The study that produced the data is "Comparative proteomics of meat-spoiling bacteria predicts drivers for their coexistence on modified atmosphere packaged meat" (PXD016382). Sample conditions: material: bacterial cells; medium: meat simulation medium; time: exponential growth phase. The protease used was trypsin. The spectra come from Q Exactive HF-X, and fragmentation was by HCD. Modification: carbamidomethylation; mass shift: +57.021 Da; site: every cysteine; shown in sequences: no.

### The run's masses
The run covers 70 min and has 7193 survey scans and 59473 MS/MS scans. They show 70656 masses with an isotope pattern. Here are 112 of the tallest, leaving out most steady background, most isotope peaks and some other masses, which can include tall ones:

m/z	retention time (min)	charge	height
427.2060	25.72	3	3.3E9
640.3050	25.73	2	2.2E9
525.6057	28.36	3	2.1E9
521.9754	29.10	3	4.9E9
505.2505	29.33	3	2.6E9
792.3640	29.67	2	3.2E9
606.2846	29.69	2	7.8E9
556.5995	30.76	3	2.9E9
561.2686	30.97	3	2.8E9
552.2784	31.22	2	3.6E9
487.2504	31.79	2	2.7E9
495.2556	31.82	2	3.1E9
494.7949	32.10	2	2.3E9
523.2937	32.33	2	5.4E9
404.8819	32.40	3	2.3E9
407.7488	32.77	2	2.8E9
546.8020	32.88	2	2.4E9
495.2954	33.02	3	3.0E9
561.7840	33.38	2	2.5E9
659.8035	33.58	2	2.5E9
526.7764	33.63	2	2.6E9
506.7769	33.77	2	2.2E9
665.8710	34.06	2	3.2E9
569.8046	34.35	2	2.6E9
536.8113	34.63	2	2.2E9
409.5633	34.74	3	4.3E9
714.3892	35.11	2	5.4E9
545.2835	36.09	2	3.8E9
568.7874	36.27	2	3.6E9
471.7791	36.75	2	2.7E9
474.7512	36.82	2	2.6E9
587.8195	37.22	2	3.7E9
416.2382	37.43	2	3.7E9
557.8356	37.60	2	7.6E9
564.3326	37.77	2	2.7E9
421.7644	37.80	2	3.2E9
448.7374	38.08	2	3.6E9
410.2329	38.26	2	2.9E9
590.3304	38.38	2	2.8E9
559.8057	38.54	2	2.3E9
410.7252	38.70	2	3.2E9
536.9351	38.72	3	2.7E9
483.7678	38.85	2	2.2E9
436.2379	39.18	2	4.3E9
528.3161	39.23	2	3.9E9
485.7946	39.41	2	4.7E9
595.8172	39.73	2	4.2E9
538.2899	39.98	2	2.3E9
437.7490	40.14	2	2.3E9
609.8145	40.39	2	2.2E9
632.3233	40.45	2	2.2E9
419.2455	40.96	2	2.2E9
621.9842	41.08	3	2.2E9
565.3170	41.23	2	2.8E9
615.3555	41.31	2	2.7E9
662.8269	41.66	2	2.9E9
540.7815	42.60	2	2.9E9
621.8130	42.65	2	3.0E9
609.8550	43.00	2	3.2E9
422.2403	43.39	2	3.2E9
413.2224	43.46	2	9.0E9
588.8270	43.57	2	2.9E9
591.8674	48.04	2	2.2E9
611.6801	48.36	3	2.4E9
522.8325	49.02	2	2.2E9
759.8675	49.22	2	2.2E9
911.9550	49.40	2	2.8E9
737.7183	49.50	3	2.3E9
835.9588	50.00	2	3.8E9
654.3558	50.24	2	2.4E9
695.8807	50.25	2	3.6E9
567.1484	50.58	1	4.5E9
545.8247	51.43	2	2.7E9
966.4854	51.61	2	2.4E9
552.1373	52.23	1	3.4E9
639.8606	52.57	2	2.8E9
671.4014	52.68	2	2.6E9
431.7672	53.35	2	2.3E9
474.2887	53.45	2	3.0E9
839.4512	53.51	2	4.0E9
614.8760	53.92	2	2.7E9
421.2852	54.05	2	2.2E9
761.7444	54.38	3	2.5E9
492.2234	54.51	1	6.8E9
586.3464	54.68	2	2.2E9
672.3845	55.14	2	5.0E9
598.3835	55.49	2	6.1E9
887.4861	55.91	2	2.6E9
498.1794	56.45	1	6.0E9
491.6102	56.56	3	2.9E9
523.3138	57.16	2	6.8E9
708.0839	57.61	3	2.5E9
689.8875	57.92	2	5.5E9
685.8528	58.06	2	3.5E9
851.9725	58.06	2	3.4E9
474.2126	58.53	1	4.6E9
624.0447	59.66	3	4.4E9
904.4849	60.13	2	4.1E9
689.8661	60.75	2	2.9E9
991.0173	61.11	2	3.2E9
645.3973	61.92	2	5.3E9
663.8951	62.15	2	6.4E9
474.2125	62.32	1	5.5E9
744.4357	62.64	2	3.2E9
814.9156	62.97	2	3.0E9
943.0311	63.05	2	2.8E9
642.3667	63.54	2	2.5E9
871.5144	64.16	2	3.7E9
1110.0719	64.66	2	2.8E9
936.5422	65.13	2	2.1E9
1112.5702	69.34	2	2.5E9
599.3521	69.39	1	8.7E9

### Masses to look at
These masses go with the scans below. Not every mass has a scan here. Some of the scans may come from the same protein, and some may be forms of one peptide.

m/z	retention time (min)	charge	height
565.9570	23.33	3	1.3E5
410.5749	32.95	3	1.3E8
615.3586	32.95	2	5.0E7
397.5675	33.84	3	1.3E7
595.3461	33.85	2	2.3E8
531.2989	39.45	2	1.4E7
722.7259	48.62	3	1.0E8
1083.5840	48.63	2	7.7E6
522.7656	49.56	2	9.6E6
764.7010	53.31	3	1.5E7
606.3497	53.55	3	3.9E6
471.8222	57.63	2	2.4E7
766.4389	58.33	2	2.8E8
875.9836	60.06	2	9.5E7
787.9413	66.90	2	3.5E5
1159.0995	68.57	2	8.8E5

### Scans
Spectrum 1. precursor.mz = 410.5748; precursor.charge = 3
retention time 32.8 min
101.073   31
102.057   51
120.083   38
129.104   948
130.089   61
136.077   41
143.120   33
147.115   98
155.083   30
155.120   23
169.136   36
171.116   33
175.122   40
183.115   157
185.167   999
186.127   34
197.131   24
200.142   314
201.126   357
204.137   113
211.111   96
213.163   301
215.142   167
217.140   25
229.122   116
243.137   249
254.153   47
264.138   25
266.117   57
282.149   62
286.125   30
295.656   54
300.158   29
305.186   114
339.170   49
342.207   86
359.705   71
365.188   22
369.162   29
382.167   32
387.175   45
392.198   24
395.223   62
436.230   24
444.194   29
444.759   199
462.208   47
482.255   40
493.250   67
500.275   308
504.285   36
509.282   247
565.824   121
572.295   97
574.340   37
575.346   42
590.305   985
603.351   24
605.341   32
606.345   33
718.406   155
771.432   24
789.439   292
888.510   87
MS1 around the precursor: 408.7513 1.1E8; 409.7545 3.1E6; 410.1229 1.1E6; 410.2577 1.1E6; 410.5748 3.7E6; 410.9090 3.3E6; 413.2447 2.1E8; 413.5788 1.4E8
Match: VLEVAKPGMTGK
Posterior probability: 0.99
Other contenders: n/a
Source protein: Xaa-Pro peptidase family protein (MX635_06960, A0AAW8R9L9)
Labelled peaks: imm(E) = 102.057; y(1)-H2O = 129.104; y(1)-NH3 = 130.089; VA-CO internal = 143.120; y(1) = 147.115; PG internal = 155.083; VA internal = 171.116; a(2) = 185.167; y(2)-H2O = 186.127; AK internal = 200.142; EV-CO internal = 201.126; y(2) = 204.137; EV-H2O internal = 211.111; b(2) = 213.163; LE-CO internal = 215.142; EV internal = 229.122; LE internal = 243.137; EVA-H2O internal = 282.149; PGM internal = 286.125; y(6) 2+ = 295.656; EVA internal = 300.158; y(3) = 305.186; b(3) = 342.207; y(7) 2+ = 359.705; PGMT internal = 387.175; y(8) 2+ = 395.223; y(4) = 436.230; y(9) 2+ = 444.759; y(5) = 493.250; y(10)-H2O 2+ = 500.275; y(10) 2+ = 509.282; y(11) 2+ = 565.824; y(6)-H2O = 572.295; y(6) = 590.305; y(7) = 718.406; y(8)-H2O = 771.432; y(8) = 789.439; y(9) = 888.510

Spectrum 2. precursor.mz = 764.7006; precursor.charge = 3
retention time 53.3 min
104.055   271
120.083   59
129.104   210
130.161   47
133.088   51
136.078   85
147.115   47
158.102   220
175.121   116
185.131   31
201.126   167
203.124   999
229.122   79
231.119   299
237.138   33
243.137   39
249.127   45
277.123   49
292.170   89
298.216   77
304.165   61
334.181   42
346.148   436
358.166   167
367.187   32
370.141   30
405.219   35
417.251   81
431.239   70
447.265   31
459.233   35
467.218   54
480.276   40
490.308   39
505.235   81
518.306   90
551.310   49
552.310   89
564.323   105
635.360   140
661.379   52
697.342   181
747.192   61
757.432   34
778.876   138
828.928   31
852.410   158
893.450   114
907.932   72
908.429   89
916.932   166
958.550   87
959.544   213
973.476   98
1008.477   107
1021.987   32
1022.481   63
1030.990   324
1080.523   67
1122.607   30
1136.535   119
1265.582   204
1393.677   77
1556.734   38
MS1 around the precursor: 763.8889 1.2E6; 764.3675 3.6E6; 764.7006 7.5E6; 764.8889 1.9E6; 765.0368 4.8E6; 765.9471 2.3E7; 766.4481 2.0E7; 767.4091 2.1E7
Match: MVDIEFYKEQDEEAFLER with an M+1 precursor
Posterior probability: 0.99
Other contenders: n/a
Source protein: Uncharacterized protein (CKN69_07060, A0A2R8A387)
Labelled peaks: imm(M) = 104.055; imm(F) = 120.083; imm(Y) = 136.078; y(1) = 175.121; DI-CO internal = 201.126; a(2) = 203.124; DI internal = 229.122; b(2) = 231.119; IE internal = 243.137; EF-CO internal = 249.127; EF internal = 277.123; YK internal = 292.170; y(2) = 304.165; b(3) = 346.148; DIE internal = 358.166; y(3) = 417.251; a(4) = 431.239; b(4) = 459.233; DIEF internal = 505.235; y(4) = 564.323; y(5) = 635.360; y(11) 2+ = 697.342; y(12) 2+ = 778.876; y(13) 2+ = 852.410; y(7) = 893.450; y(14)-H2O 2+ = 907.932; y(14)-H2O 2+ isotope = 908.429; y(14) 2+ = 916.932; y(15) 2+ = 973.476; y(8) = 1008.477; y(16)-H2O 2+ = 1021.987; y(16)-NH3 2+ = 1022.481; y(16) 2+ = 1030.990; y(17) 2+ = 1080.523; y(9) = 1136.535; y(10) = 1265.582; y(11) = 1393.677; y(12) = 1556.734

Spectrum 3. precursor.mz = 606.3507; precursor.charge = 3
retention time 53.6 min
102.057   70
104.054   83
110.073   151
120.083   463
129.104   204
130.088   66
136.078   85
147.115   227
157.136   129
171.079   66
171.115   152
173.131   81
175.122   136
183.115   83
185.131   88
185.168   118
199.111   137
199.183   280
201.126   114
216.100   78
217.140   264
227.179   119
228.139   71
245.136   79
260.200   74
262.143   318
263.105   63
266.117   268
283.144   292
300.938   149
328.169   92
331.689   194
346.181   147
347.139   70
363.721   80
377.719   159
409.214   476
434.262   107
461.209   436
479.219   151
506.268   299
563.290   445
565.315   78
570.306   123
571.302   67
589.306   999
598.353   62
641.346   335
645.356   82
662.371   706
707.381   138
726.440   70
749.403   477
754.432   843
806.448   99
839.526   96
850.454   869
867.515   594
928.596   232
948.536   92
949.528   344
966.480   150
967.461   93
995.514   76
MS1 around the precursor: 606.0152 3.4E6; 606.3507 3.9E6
Match: QRGLDALLVTSPYNLR with an M+1 precursor
Posterior probability: 0.99
Other contenders: n/a
Source protein: Xaa-Pro peptidase family protein (MX635_06960, A0AAW8R9L9)
Labelled peaks: imm(Y) = 136.078; y(1) = 175.122; y(5) 2+ = 331.689; b(7) 2+ = 377.719; b(8) 2+ = 434.262; y(4) = 565.315; b(5) = 570.306; b(6) = 641.346; y(5) = 662.371; a(7) = 726.440; y(6) = 749.403; b(7) = 754.432; a(8) = 839.526; y(7) = 850.454; b(8) = 867.515; y(8) = 949.528

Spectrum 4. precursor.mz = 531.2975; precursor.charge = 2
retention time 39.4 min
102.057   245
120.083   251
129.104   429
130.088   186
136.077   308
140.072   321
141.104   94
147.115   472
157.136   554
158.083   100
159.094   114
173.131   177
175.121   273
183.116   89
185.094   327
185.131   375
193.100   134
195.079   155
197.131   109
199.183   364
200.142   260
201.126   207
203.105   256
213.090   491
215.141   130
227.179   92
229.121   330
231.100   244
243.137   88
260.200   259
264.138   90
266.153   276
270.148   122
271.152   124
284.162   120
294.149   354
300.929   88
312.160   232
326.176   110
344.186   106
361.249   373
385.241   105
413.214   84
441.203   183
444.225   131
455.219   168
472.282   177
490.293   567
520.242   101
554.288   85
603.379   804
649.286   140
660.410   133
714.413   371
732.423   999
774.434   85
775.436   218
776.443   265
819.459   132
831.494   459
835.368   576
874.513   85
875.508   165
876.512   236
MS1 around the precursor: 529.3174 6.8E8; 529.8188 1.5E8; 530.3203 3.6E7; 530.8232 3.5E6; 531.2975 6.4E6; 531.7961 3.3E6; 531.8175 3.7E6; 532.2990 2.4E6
Match: ETVEIETIK
Posterior probability: 0.99
Other contenders: n/a
Source protein: Xaa-Pro peptidase family protein (MX635_06960, A0AAW8R9L9)
Labelled peaks: a(1) = 102.057; y(1)-H2O = 129.104; y(1)-NH3 = 130.088; y(1) = 147.115; TV-CO internal = 173.131; TV-H2O internal = 183.116; TI-H2O internal = 197.131; TV internal = 201.126; a(2) = 203.105; b(2)-H2O = 213.090; TI internal = 215.141; VE internal = 229.121; b(2) = 231.100; EI internal = 243.137; y(2) = 260.200; b(3)-H2O = 312.160; IET-H2O internal = 326.176; IET internal = 344.186; y(3) = 361.249; b(4)-H2O = 441.203; y(4)-H2O = 472.282; y(4) = 490.293; b(5)-H2O = 554.288; y(5) = 603.379; y(6)-H2O = 714.413; y(6) = 732.423; y(7) = 831.494

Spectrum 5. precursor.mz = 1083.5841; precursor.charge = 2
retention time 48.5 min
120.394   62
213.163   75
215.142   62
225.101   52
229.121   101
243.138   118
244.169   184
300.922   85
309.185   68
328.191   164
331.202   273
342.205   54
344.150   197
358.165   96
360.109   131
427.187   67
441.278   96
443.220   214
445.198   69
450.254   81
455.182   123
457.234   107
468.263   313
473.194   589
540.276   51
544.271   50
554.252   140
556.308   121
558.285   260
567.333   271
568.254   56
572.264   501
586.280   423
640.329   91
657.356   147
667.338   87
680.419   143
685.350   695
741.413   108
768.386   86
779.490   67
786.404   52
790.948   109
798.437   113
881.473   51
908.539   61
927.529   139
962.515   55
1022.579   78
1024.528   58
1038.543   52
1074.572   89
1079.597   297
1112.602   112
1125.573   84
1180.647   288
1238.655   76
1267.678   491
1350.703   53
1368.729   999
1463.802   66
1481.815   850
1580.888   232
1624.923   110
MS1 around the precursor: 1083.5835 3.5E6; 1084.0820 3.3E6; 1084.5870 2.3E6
Match: IEDDLVITSTGNEVIVHSPK
Posterior probability: 0.99
Other contenders: n/a
Source protein: Xaa-Pro peptidase family protein (MX635_06960, A0AAW8R9L9)
Labelled peaks: LV internal = 213.163; a(2) = 215.142; HS internal = 225.101; DL internal = 229.121; b(2) = 243.138; y(2) = 244.169; DLV internal = 328.191; y(3) = 331.202; EVI internal = 342.205; DDL internal = 344.150; b(3) = 358.165; EDD internal = 360.109; DLVI internal = 441.278; DDLV internal = 443.220; a(4) = 445.198; y(4)-H2O = 450.254; b(4)-H2O = 455.182; y(4) = 468.263; b(4) = 473.194; a(5) = 558.285; y(5) = 567.333; b(5) = 586.280; a(6) = 657.356; b(6)-H2O = 667.338; y(6) = 680.419; b(6) = 685.350; y(14) 2+ = 741.413; y(7) = 779.490; y(15) 2+ = 790.948; b(7) = 798.437; b(8)-H2O = 881.473; y(8) = 908.539; y(18) 2+ = 962.515; y(9) = 1022.579; parent-H2O 2+ = 1074.572; y(10) = 1079.597; y(11) = 1180.647; y(12) = 1267.678; y(13) = 1368.729; y(14)-H2O = 1463.802; y(14) = 1481.815; y(15) = 1580.888

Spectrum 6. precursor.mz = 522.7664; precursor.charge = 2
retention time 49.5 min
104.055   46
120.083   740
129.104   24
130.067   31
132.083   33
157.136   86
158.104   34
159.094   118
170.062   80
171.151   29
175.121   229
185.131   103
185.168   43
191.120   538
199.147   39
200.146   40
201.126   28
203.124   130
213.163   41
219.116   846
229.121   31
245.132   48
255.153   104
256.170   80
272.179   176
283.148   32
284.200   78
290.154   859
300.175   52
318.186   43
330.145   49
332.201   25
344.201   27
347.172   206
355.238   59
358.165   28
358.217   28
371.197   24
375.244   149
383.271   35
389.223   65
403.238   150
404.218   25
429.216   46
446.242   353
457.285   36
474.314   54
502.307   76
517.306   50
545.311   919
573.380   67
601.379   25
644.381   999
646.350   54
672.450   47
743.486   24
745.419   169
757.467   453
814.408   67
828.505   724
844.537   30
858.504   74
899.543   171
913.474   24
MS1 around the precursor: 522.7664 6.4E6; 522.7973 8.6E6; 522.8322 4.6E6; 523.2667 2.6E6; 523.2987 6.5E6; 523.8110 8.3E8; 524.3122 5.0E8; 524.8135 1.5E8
Match: MVDIEFYK
Posterior probability: 0.90
Other contenders: n/a
Source protein: Uncharacterized protein (CKN69_07060, A0A2R8A387)
Labelled peaks: imm(M) = 104.055; imm(F) = 120.083; a(2) = 203.124; y(6) = 814.408; y(7) = 913.474

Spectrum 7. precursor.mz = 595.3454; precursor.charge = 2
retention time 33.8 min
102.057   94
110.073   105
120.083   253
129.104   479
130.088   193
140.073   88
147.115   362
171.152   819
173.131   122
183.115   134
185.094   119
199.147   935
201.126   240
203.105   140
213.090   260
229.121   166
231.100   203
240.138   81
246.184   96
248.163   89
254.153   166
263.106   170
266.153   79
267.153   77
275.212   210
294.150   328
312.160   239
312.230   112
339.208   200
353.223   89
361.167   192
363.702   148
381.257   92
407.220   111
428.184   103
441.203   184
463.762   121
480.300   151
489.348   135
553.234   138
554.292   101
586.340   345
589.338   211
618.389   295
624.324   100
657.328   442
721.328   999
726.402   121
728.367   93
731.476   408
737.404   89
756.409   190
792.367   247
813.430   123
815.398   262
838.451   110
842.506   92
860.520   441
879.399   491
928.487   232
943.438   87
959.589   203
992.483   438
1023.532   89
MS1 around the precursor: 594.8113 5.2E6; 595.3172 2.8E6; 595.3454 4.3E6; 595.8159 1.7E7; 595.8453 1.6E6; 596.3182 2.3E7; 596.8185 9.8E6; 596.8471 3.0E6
Relative to scan 4, the neutral mass is about 128.10 Da heavier. Shared peaks include scan 4's b(2) and y(1). Moved by the same mass: scan 4's y(3) to 489.348 (y(4) here), y(4) to 618.389 (y(5) here), y(5) to 731.476 (y(6) here), y(6) to 860.520 (y(7) here), y(7) to 959.589 (y(8) here).
Match: ETVEIETIKK
Posterior probability: 0.99
Other contenders: n/a
Source protein: Xaa-Pro peptidase family protein (MX635_06960, A0AAW8R9L9)
Labelled peaks: a(1) = 102.057; y(1)-H2O = 129.104; y(1)-NH3 = 130.088; y(1) = 147.115; a(2) = 203.105; b(2)-H2O = 213.090; b(2) = 231.100; y(2) = 275.212; b(3)-H2O = 312.160; b(4)-H2O = 441.203; y(8) 2+ = 480.300; y(4) = 489.348; b(5)-H2O = 554.292; parent-H2O 2+ = 586.340; y(5) = 618.389; y(6) = 731.476; y(7)-H2O = 842.506; y(7) = 860.520; y(8) = 959.589
Likely interfering peptide: VVISAPASGDM[Oxidation]K/2 at m/z 595.82, with b(2) = 199.147; y(2) = 294.150; b(3) = 312.230; y(5) = 553.234; y(7) = 721.328; y(8) = 792.367; y(9) = 879.399; y(10) = 992.483

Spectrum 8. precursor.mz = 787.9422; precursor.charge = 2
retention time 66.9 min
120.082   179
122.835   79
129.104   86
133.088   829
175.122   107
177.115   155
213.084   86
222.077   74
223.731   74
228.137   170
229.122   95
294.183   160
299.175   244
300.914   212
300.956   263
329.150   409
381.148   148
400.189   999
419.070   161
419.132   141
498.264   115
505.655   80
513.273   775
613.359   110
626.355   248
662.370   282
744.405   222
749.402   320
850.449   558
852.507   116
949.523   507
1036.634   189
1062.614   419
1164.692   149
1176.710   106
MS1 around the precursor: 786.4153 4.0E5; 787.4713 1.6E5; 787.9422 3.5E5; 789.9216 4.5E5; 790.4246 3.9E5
Match: [Carbamyl]-GLDALLVTSPYNLR
Posterior probability: 0.90
Other contenders: n/a
Source protein: Xaa-Pro peptidase family protein (MX635_06960, A0AAW8R9L9)
Labelled peaks: y(1) = 175.122; NL internal = 228.137; LD internal = 229.122; b(3) = 329.150; b(4) = 400.189; b(5) = 513.273; b(6) = 626.355; y(5) = 662.370; y(6) = 749.402; y(7) = 850.449; y(8) = 949.523; y(9) = 1062.614

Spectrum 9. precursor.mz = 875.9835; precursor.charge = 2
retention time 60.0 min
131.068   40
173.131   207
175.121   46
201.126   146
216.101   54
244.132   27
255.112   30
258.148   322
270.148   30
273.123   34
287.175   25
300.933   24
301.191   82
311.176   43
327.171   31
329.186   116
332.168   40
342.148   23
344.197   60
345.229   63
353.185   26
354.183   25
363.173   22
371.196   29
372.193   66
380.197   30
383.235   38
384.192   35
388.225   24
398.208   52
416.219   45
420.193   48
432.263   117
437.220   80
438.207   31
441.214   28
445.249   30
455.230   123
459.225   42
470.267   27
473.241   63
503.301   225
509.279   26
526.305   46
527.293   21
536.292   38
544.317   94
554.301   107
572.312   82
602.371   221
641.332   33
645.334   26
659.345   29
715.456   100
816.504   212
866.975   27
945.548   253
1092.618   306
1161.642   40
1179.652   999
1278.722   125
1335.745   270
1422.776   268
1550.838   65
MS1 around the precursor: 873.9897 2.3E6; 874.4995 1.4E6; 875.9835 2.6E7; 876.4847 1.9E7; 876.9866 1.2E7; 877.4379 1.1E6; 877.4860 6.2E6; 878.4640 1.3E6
Match: SLGASGVSFETIVASGLR
Posterior probability: 0.99
Other contenders: n/a
Source protein: Xaa-Pro peptidase family protein (MX635_06960, A0AAW8R9L9)
Labelled peaks: a(2) = 173.131; y(1) = 175.121; b(2) = 201.126; GAS internal = 216.101; SGV internal = 244.132; b(3) = 258.148; GASG internal = 273.123; a(4) = 301.191; b(4)-H2O = 311.176; b(4) = 329.186; y(3) = 345.229; a(5) = 388.225; b(5)-H2O = 398.208; b(5) = 416.219; y(4) = 432.263; a(6) = 445.249; b(6)-H2O = 455.230; b(6) = 473.241; y(5) = 503.301; a(7) = 544.317; b(7)-H2O = 554.301; b(7) = 572.312; y(6) = 602.371; b(8)-H2O = 641.332; b(8) = 659.345; y(7) = 715.456; y(8) = 816.504; parent-H2O 2+ = 866.975; y(9) = 945.548; y(10) = 1092.618; y(11)-H2O = 1161.642; y(11) = 1179.652; y(12) = 1278.722; y(13) = 1335.745; y(14) = 1422.776; y(16) = 1550.838

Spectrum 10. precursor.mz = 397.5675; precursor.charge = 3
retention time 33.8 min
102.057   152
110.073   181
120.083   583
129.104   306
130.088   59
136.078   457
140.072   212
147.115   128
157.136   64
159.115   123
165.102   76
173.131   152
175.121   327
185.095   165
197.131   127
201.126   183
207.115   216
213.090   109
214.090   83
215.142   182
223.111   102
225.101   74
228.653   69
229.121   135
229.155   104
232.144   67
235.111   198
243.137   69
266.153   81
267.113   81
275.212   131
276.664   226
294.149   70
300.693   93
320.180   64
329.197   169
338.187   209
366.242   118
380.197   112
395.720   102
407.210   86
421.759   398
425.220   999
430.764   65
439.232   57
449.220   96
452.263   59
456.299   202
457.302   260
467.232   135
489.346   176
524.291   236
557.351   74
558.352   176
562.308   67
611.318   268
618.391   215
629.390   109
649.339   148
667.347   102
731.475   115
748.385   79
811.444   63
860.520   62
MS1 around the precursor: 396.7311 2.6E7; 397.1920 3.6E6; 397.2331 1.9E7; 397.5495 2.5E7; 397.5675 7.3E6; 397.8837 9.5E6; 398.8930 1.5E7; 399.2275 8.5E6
Match: ETVEIETIKK with an M+1 precursor
Posterior probability: 0.99
Other contenders: n/a
Source protein: Xaa-Pro peptidase family protein (MX635_06960, A0AAW8R9L9)
Labelled peaks: a(1) = 102.057; y(1)-H2O = 129.104; y(1)-NH3 = 130.088; y(1) = 147.115; b(2)-H2O = 213.090; y(2) = 275.212; y(5)-H2O 2+ = 300.693; y(6) 2+ = 366.242; y(7)-H2O 2+ = 421.759; y(7) 2+ = 430.764; y(4) = 489.346; y(5) = 618.391; y(6) = 731.475; y(7) = 860.520

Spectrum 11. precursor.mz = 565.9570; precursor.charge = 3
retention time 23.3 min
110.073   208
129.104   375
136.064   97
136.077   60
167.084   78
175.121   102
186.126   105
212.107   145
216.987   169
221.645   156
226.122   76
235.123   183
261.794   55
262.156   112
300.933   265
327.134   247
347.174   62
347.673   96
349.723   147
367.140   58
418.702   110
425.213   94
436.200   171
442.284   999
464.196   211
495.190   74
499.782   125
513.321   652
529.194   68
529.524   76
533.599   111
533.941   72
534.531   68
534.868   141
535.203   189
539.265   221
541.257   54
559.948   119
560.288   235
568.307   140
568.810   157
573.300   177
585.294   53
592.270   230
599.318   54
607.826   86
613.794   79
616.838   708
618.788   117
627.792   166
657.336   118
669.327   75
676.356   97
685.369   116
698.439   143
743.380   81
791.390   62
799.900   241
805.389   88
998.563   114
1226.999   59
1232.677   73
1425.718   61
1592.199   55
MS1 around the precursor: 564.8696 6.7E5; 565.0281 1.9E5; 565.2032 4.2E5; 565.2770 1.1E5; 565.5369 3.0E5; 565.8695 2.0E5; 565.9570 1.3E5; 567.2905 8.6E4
Match: no peptide assigned

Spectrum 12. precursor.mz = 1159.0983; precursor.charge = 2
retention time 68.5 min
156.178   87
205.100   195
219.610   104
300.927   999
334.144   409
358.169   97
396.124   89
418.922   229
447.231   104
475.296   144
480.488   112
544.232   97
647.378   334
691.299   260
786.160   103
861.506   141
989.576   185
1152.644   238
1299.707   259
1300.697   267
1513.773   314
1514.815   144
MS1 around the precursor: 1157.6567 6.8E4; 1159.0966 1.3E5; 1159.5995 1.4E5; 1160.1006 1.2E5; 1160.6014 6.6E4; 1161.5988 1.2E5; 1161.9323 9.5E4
Match: FGEIEDIDVFYQTIATTVQK
Posterior probability: 0.99
Other contenders: n/a
Source protein: Uncharacterized protein (CKN69_07060, A0A2R8A387)
Labelled peaks: b(2) = 205.100; b(3) = 334.144; b(4) = 447.231; y(4) = 475.296; y(6) = 647.378; b(6) = 691.299; y(8) = 861.506; y(9) = 989.576; y(10) = 1152.644; y(11) = 1299.707

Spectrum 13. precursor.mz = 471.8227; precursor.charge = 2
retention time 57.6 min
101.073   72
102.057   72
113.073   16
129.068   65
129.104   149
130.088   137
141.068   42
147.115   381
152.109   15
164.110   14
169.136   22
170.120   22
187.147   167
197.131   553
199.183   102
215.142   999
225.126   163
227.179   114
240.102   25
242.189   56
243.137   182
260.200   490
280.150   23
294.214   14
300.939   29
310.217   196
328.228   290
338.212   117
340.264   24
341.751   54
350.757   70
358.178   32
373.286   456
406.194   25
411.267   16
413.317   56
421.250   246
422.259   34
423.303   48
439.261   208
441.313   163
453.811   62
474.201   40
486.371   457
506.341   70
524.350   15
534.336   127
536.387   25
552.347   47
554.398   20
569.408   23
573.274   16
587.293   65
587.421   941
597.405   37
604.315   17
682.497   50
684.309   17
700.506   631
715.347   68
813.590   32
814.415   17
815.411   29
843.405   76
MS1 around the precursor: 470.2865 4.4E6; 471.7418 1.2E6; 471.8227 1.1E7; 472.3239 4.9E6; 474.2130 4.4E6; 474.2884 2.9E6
Match: ELLTIILK
Posterior probability: 0.99
Other contenders: n/a
Source protein: GNAT family N-acetyltransferase (MX635_06030, A0AAW8R822)
Labelled peaks: a(1) = 102.057; y(1)-H2O = 129.104; y(1)-NH3 = 130.088; y(1) = 147.115; LL-CO internal = 199.183; a(2) = 215.142; b(2)-H2O = 225.126; LL internal = 227.179; y(2)-H2O = 242.189; b(2) = 243.137; y(2) = 260.200; y(5) 2+ = 294.214; a(3) = 328.228; b(3)-H2O = 338.212; IIL internal = 340.264; y(6)-H2O 2+ = 341.751; y(6) 2+ = 350.757; y(3) = 373.286; b(4)-H2O = 439.261; LLTI internal = 441.313; y(4) = 486.371; b(5)-H2O = 552.347; y(5)-H2O = 569.408; y(5) = 587.421; y(6)-H2O = 682.497; y(6) = 700.506; y(7) = 813.590

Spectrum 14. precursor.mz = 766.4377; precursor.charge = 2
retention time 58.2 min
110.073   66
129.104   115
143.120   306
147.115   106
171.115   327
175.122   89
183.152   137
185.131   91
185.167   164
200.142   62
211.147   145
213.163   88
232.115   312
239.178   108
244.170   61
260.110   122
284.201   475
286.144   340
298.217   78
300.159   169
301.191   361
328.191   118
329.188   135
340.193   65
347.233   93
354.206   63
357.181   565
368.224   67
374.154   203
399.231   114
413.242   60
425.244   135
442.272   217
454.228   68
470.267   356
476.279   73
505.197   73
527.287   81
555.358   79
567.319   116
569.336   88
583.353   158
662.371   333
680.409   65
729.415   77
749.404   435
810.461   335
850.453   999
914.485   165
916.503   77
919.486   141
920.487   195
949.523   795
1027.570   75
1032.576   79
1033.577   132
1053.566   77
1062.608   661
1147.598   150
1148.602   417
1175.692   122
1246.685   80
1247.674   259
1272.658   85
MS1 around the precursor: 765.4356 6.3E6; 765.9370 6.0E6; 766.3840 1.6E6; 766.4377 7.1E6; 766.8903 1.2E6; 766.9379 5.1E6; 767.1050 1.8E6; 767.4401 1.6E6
Relative to scan 8, the neutral mass is about 43.01 Da lighter. The peaks in common include that scan's y(1), y(5), y(6), y(7), y(8) and y(9). Shifted by that mass: scan 8's b(3) to 286.144, b(4) to 357.181, b(5) to 470.267, b(6) to 583.353.
Match: GLDALLVTSPYNLR
Posterior probability: 0.99
Other contenders: n/a
Source protein: Xaa-Pro peptidase family protein (MX635_06960, A0AAW8R9L9)
Labelled peaks: a(2) = 143.120; b(2) = 171.115; y(1) = 175.122; AL internal = 185.131; LV-CO internal = 185.167; LV internal = 213.163; b(3) = 286.144; ALL internal = 298.217; LDA internal = 300.159; a(4) = 329.188; b(4) = 357.181; LDAL internal = 413.242; a(5) = 442.272; b(5) = 470.267; a(6) = 555.358; b(6) = 583.353; y(5) = 662.371; y(13)-NH3 2+ = 729.415; y(6) = 749.404; y(7) = 850.453; y(8) = 949.523; y(9) = 1062.608; y(10) = 1175.692
Likely interfering peptide: CVNMIADLWNAPK/2 at m/z 766.38, with y(1) = 147.115; y(2) = 244.170; b(2) = 260.110; b(3) = 374.154; b(4) = 505.197; y(8) = 914.485; y(9) = 1027.570; y(11) = 1272.658

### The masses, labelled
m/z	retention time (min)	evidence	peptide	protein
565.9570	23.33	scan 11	unknown	-
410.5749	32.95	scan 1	VLEVAKPGMTGK	Xaa-Pro peptidase family protein (A0AAW8R9L9)
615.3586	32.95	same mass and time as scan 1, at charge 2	VLEVAKPGMTGK	Xaa-Pro peptidase family protein (A0AAW8R9L9)
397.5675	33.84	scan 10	ETVEIETIKK with an M+1 precursor	Xaa-Pro peptidase family protein (A0AAW8R9L9)
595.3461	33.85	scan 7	ETVEIETIKK	Xaa-Pro peptidase family protein (A0AAW8R9L9)
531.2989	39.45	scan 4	ETVEIETIK	Xaa-Pro peptidase family protein (A0AAW8R9L9)
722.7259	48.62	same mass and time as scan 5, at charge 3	IEDDLVITSTGNEVIVHSPK	Xaa-Pro peptidase family protein (A0AAW8R9L9)
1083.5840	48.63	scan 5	IEDDLVITSTGNEVIVHSPK	Xaa-Pro peptidase family protein (A0AAW8R9L9)
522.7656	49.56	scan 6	MVDIEFYK	Uncharacterized protein (A0A2R8A387)
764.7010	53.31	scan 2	MVDIEFYKEQDEEAFLER with an M+1 precursor	Uncharacterized protein (A0A2R8A387)
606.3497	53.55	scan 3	QRGLDALLVTSPYNLR with an M+1 precursor	Xaa-Pro peptidase family protein (A0AAW8R9L9)
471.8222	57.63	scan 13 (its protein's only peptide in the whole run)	ELLTIILK	GNAT family N-acetyltransferase (A0AAW8R822) (rests on one peptide)
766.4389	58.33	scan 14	GLDALLVTSPYNLR	Xaa-Pro peptidase family protein (A0AAW8R9L9)
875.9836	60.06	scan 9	SLGASGVSFETIVASGLR	Xaa-Pro peptidase family protein (A0AAW8R9L9)
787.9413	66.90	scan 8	[Carbamyl]-GLDALLVTSPYNLR	Xaa-Pro peptidase family protein (A0AAW8R9L9)
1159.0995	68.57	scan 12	FGEIEDIDVFYQTIATTVQK	Uncharacterized protein (A0A2R8A387)

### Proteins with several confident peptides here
- Scans 1, 3, 4, 5, 7, 8, 9, 10 and 14: 7 peptides of Xaa-Pro peptidase family protein (MX635_06960, A0AAW8R9L9). These scans cover residues 13-28, 131-140, 175-192, 253-264 and 331-350 of its 355 residues.
- Scans 2, 6 and 12: 3 peptides of Uncharacterized protein (CKN69_07060, A0A2R8A387). These scans cover residues 1-18 and 23-42 of its 81 residues.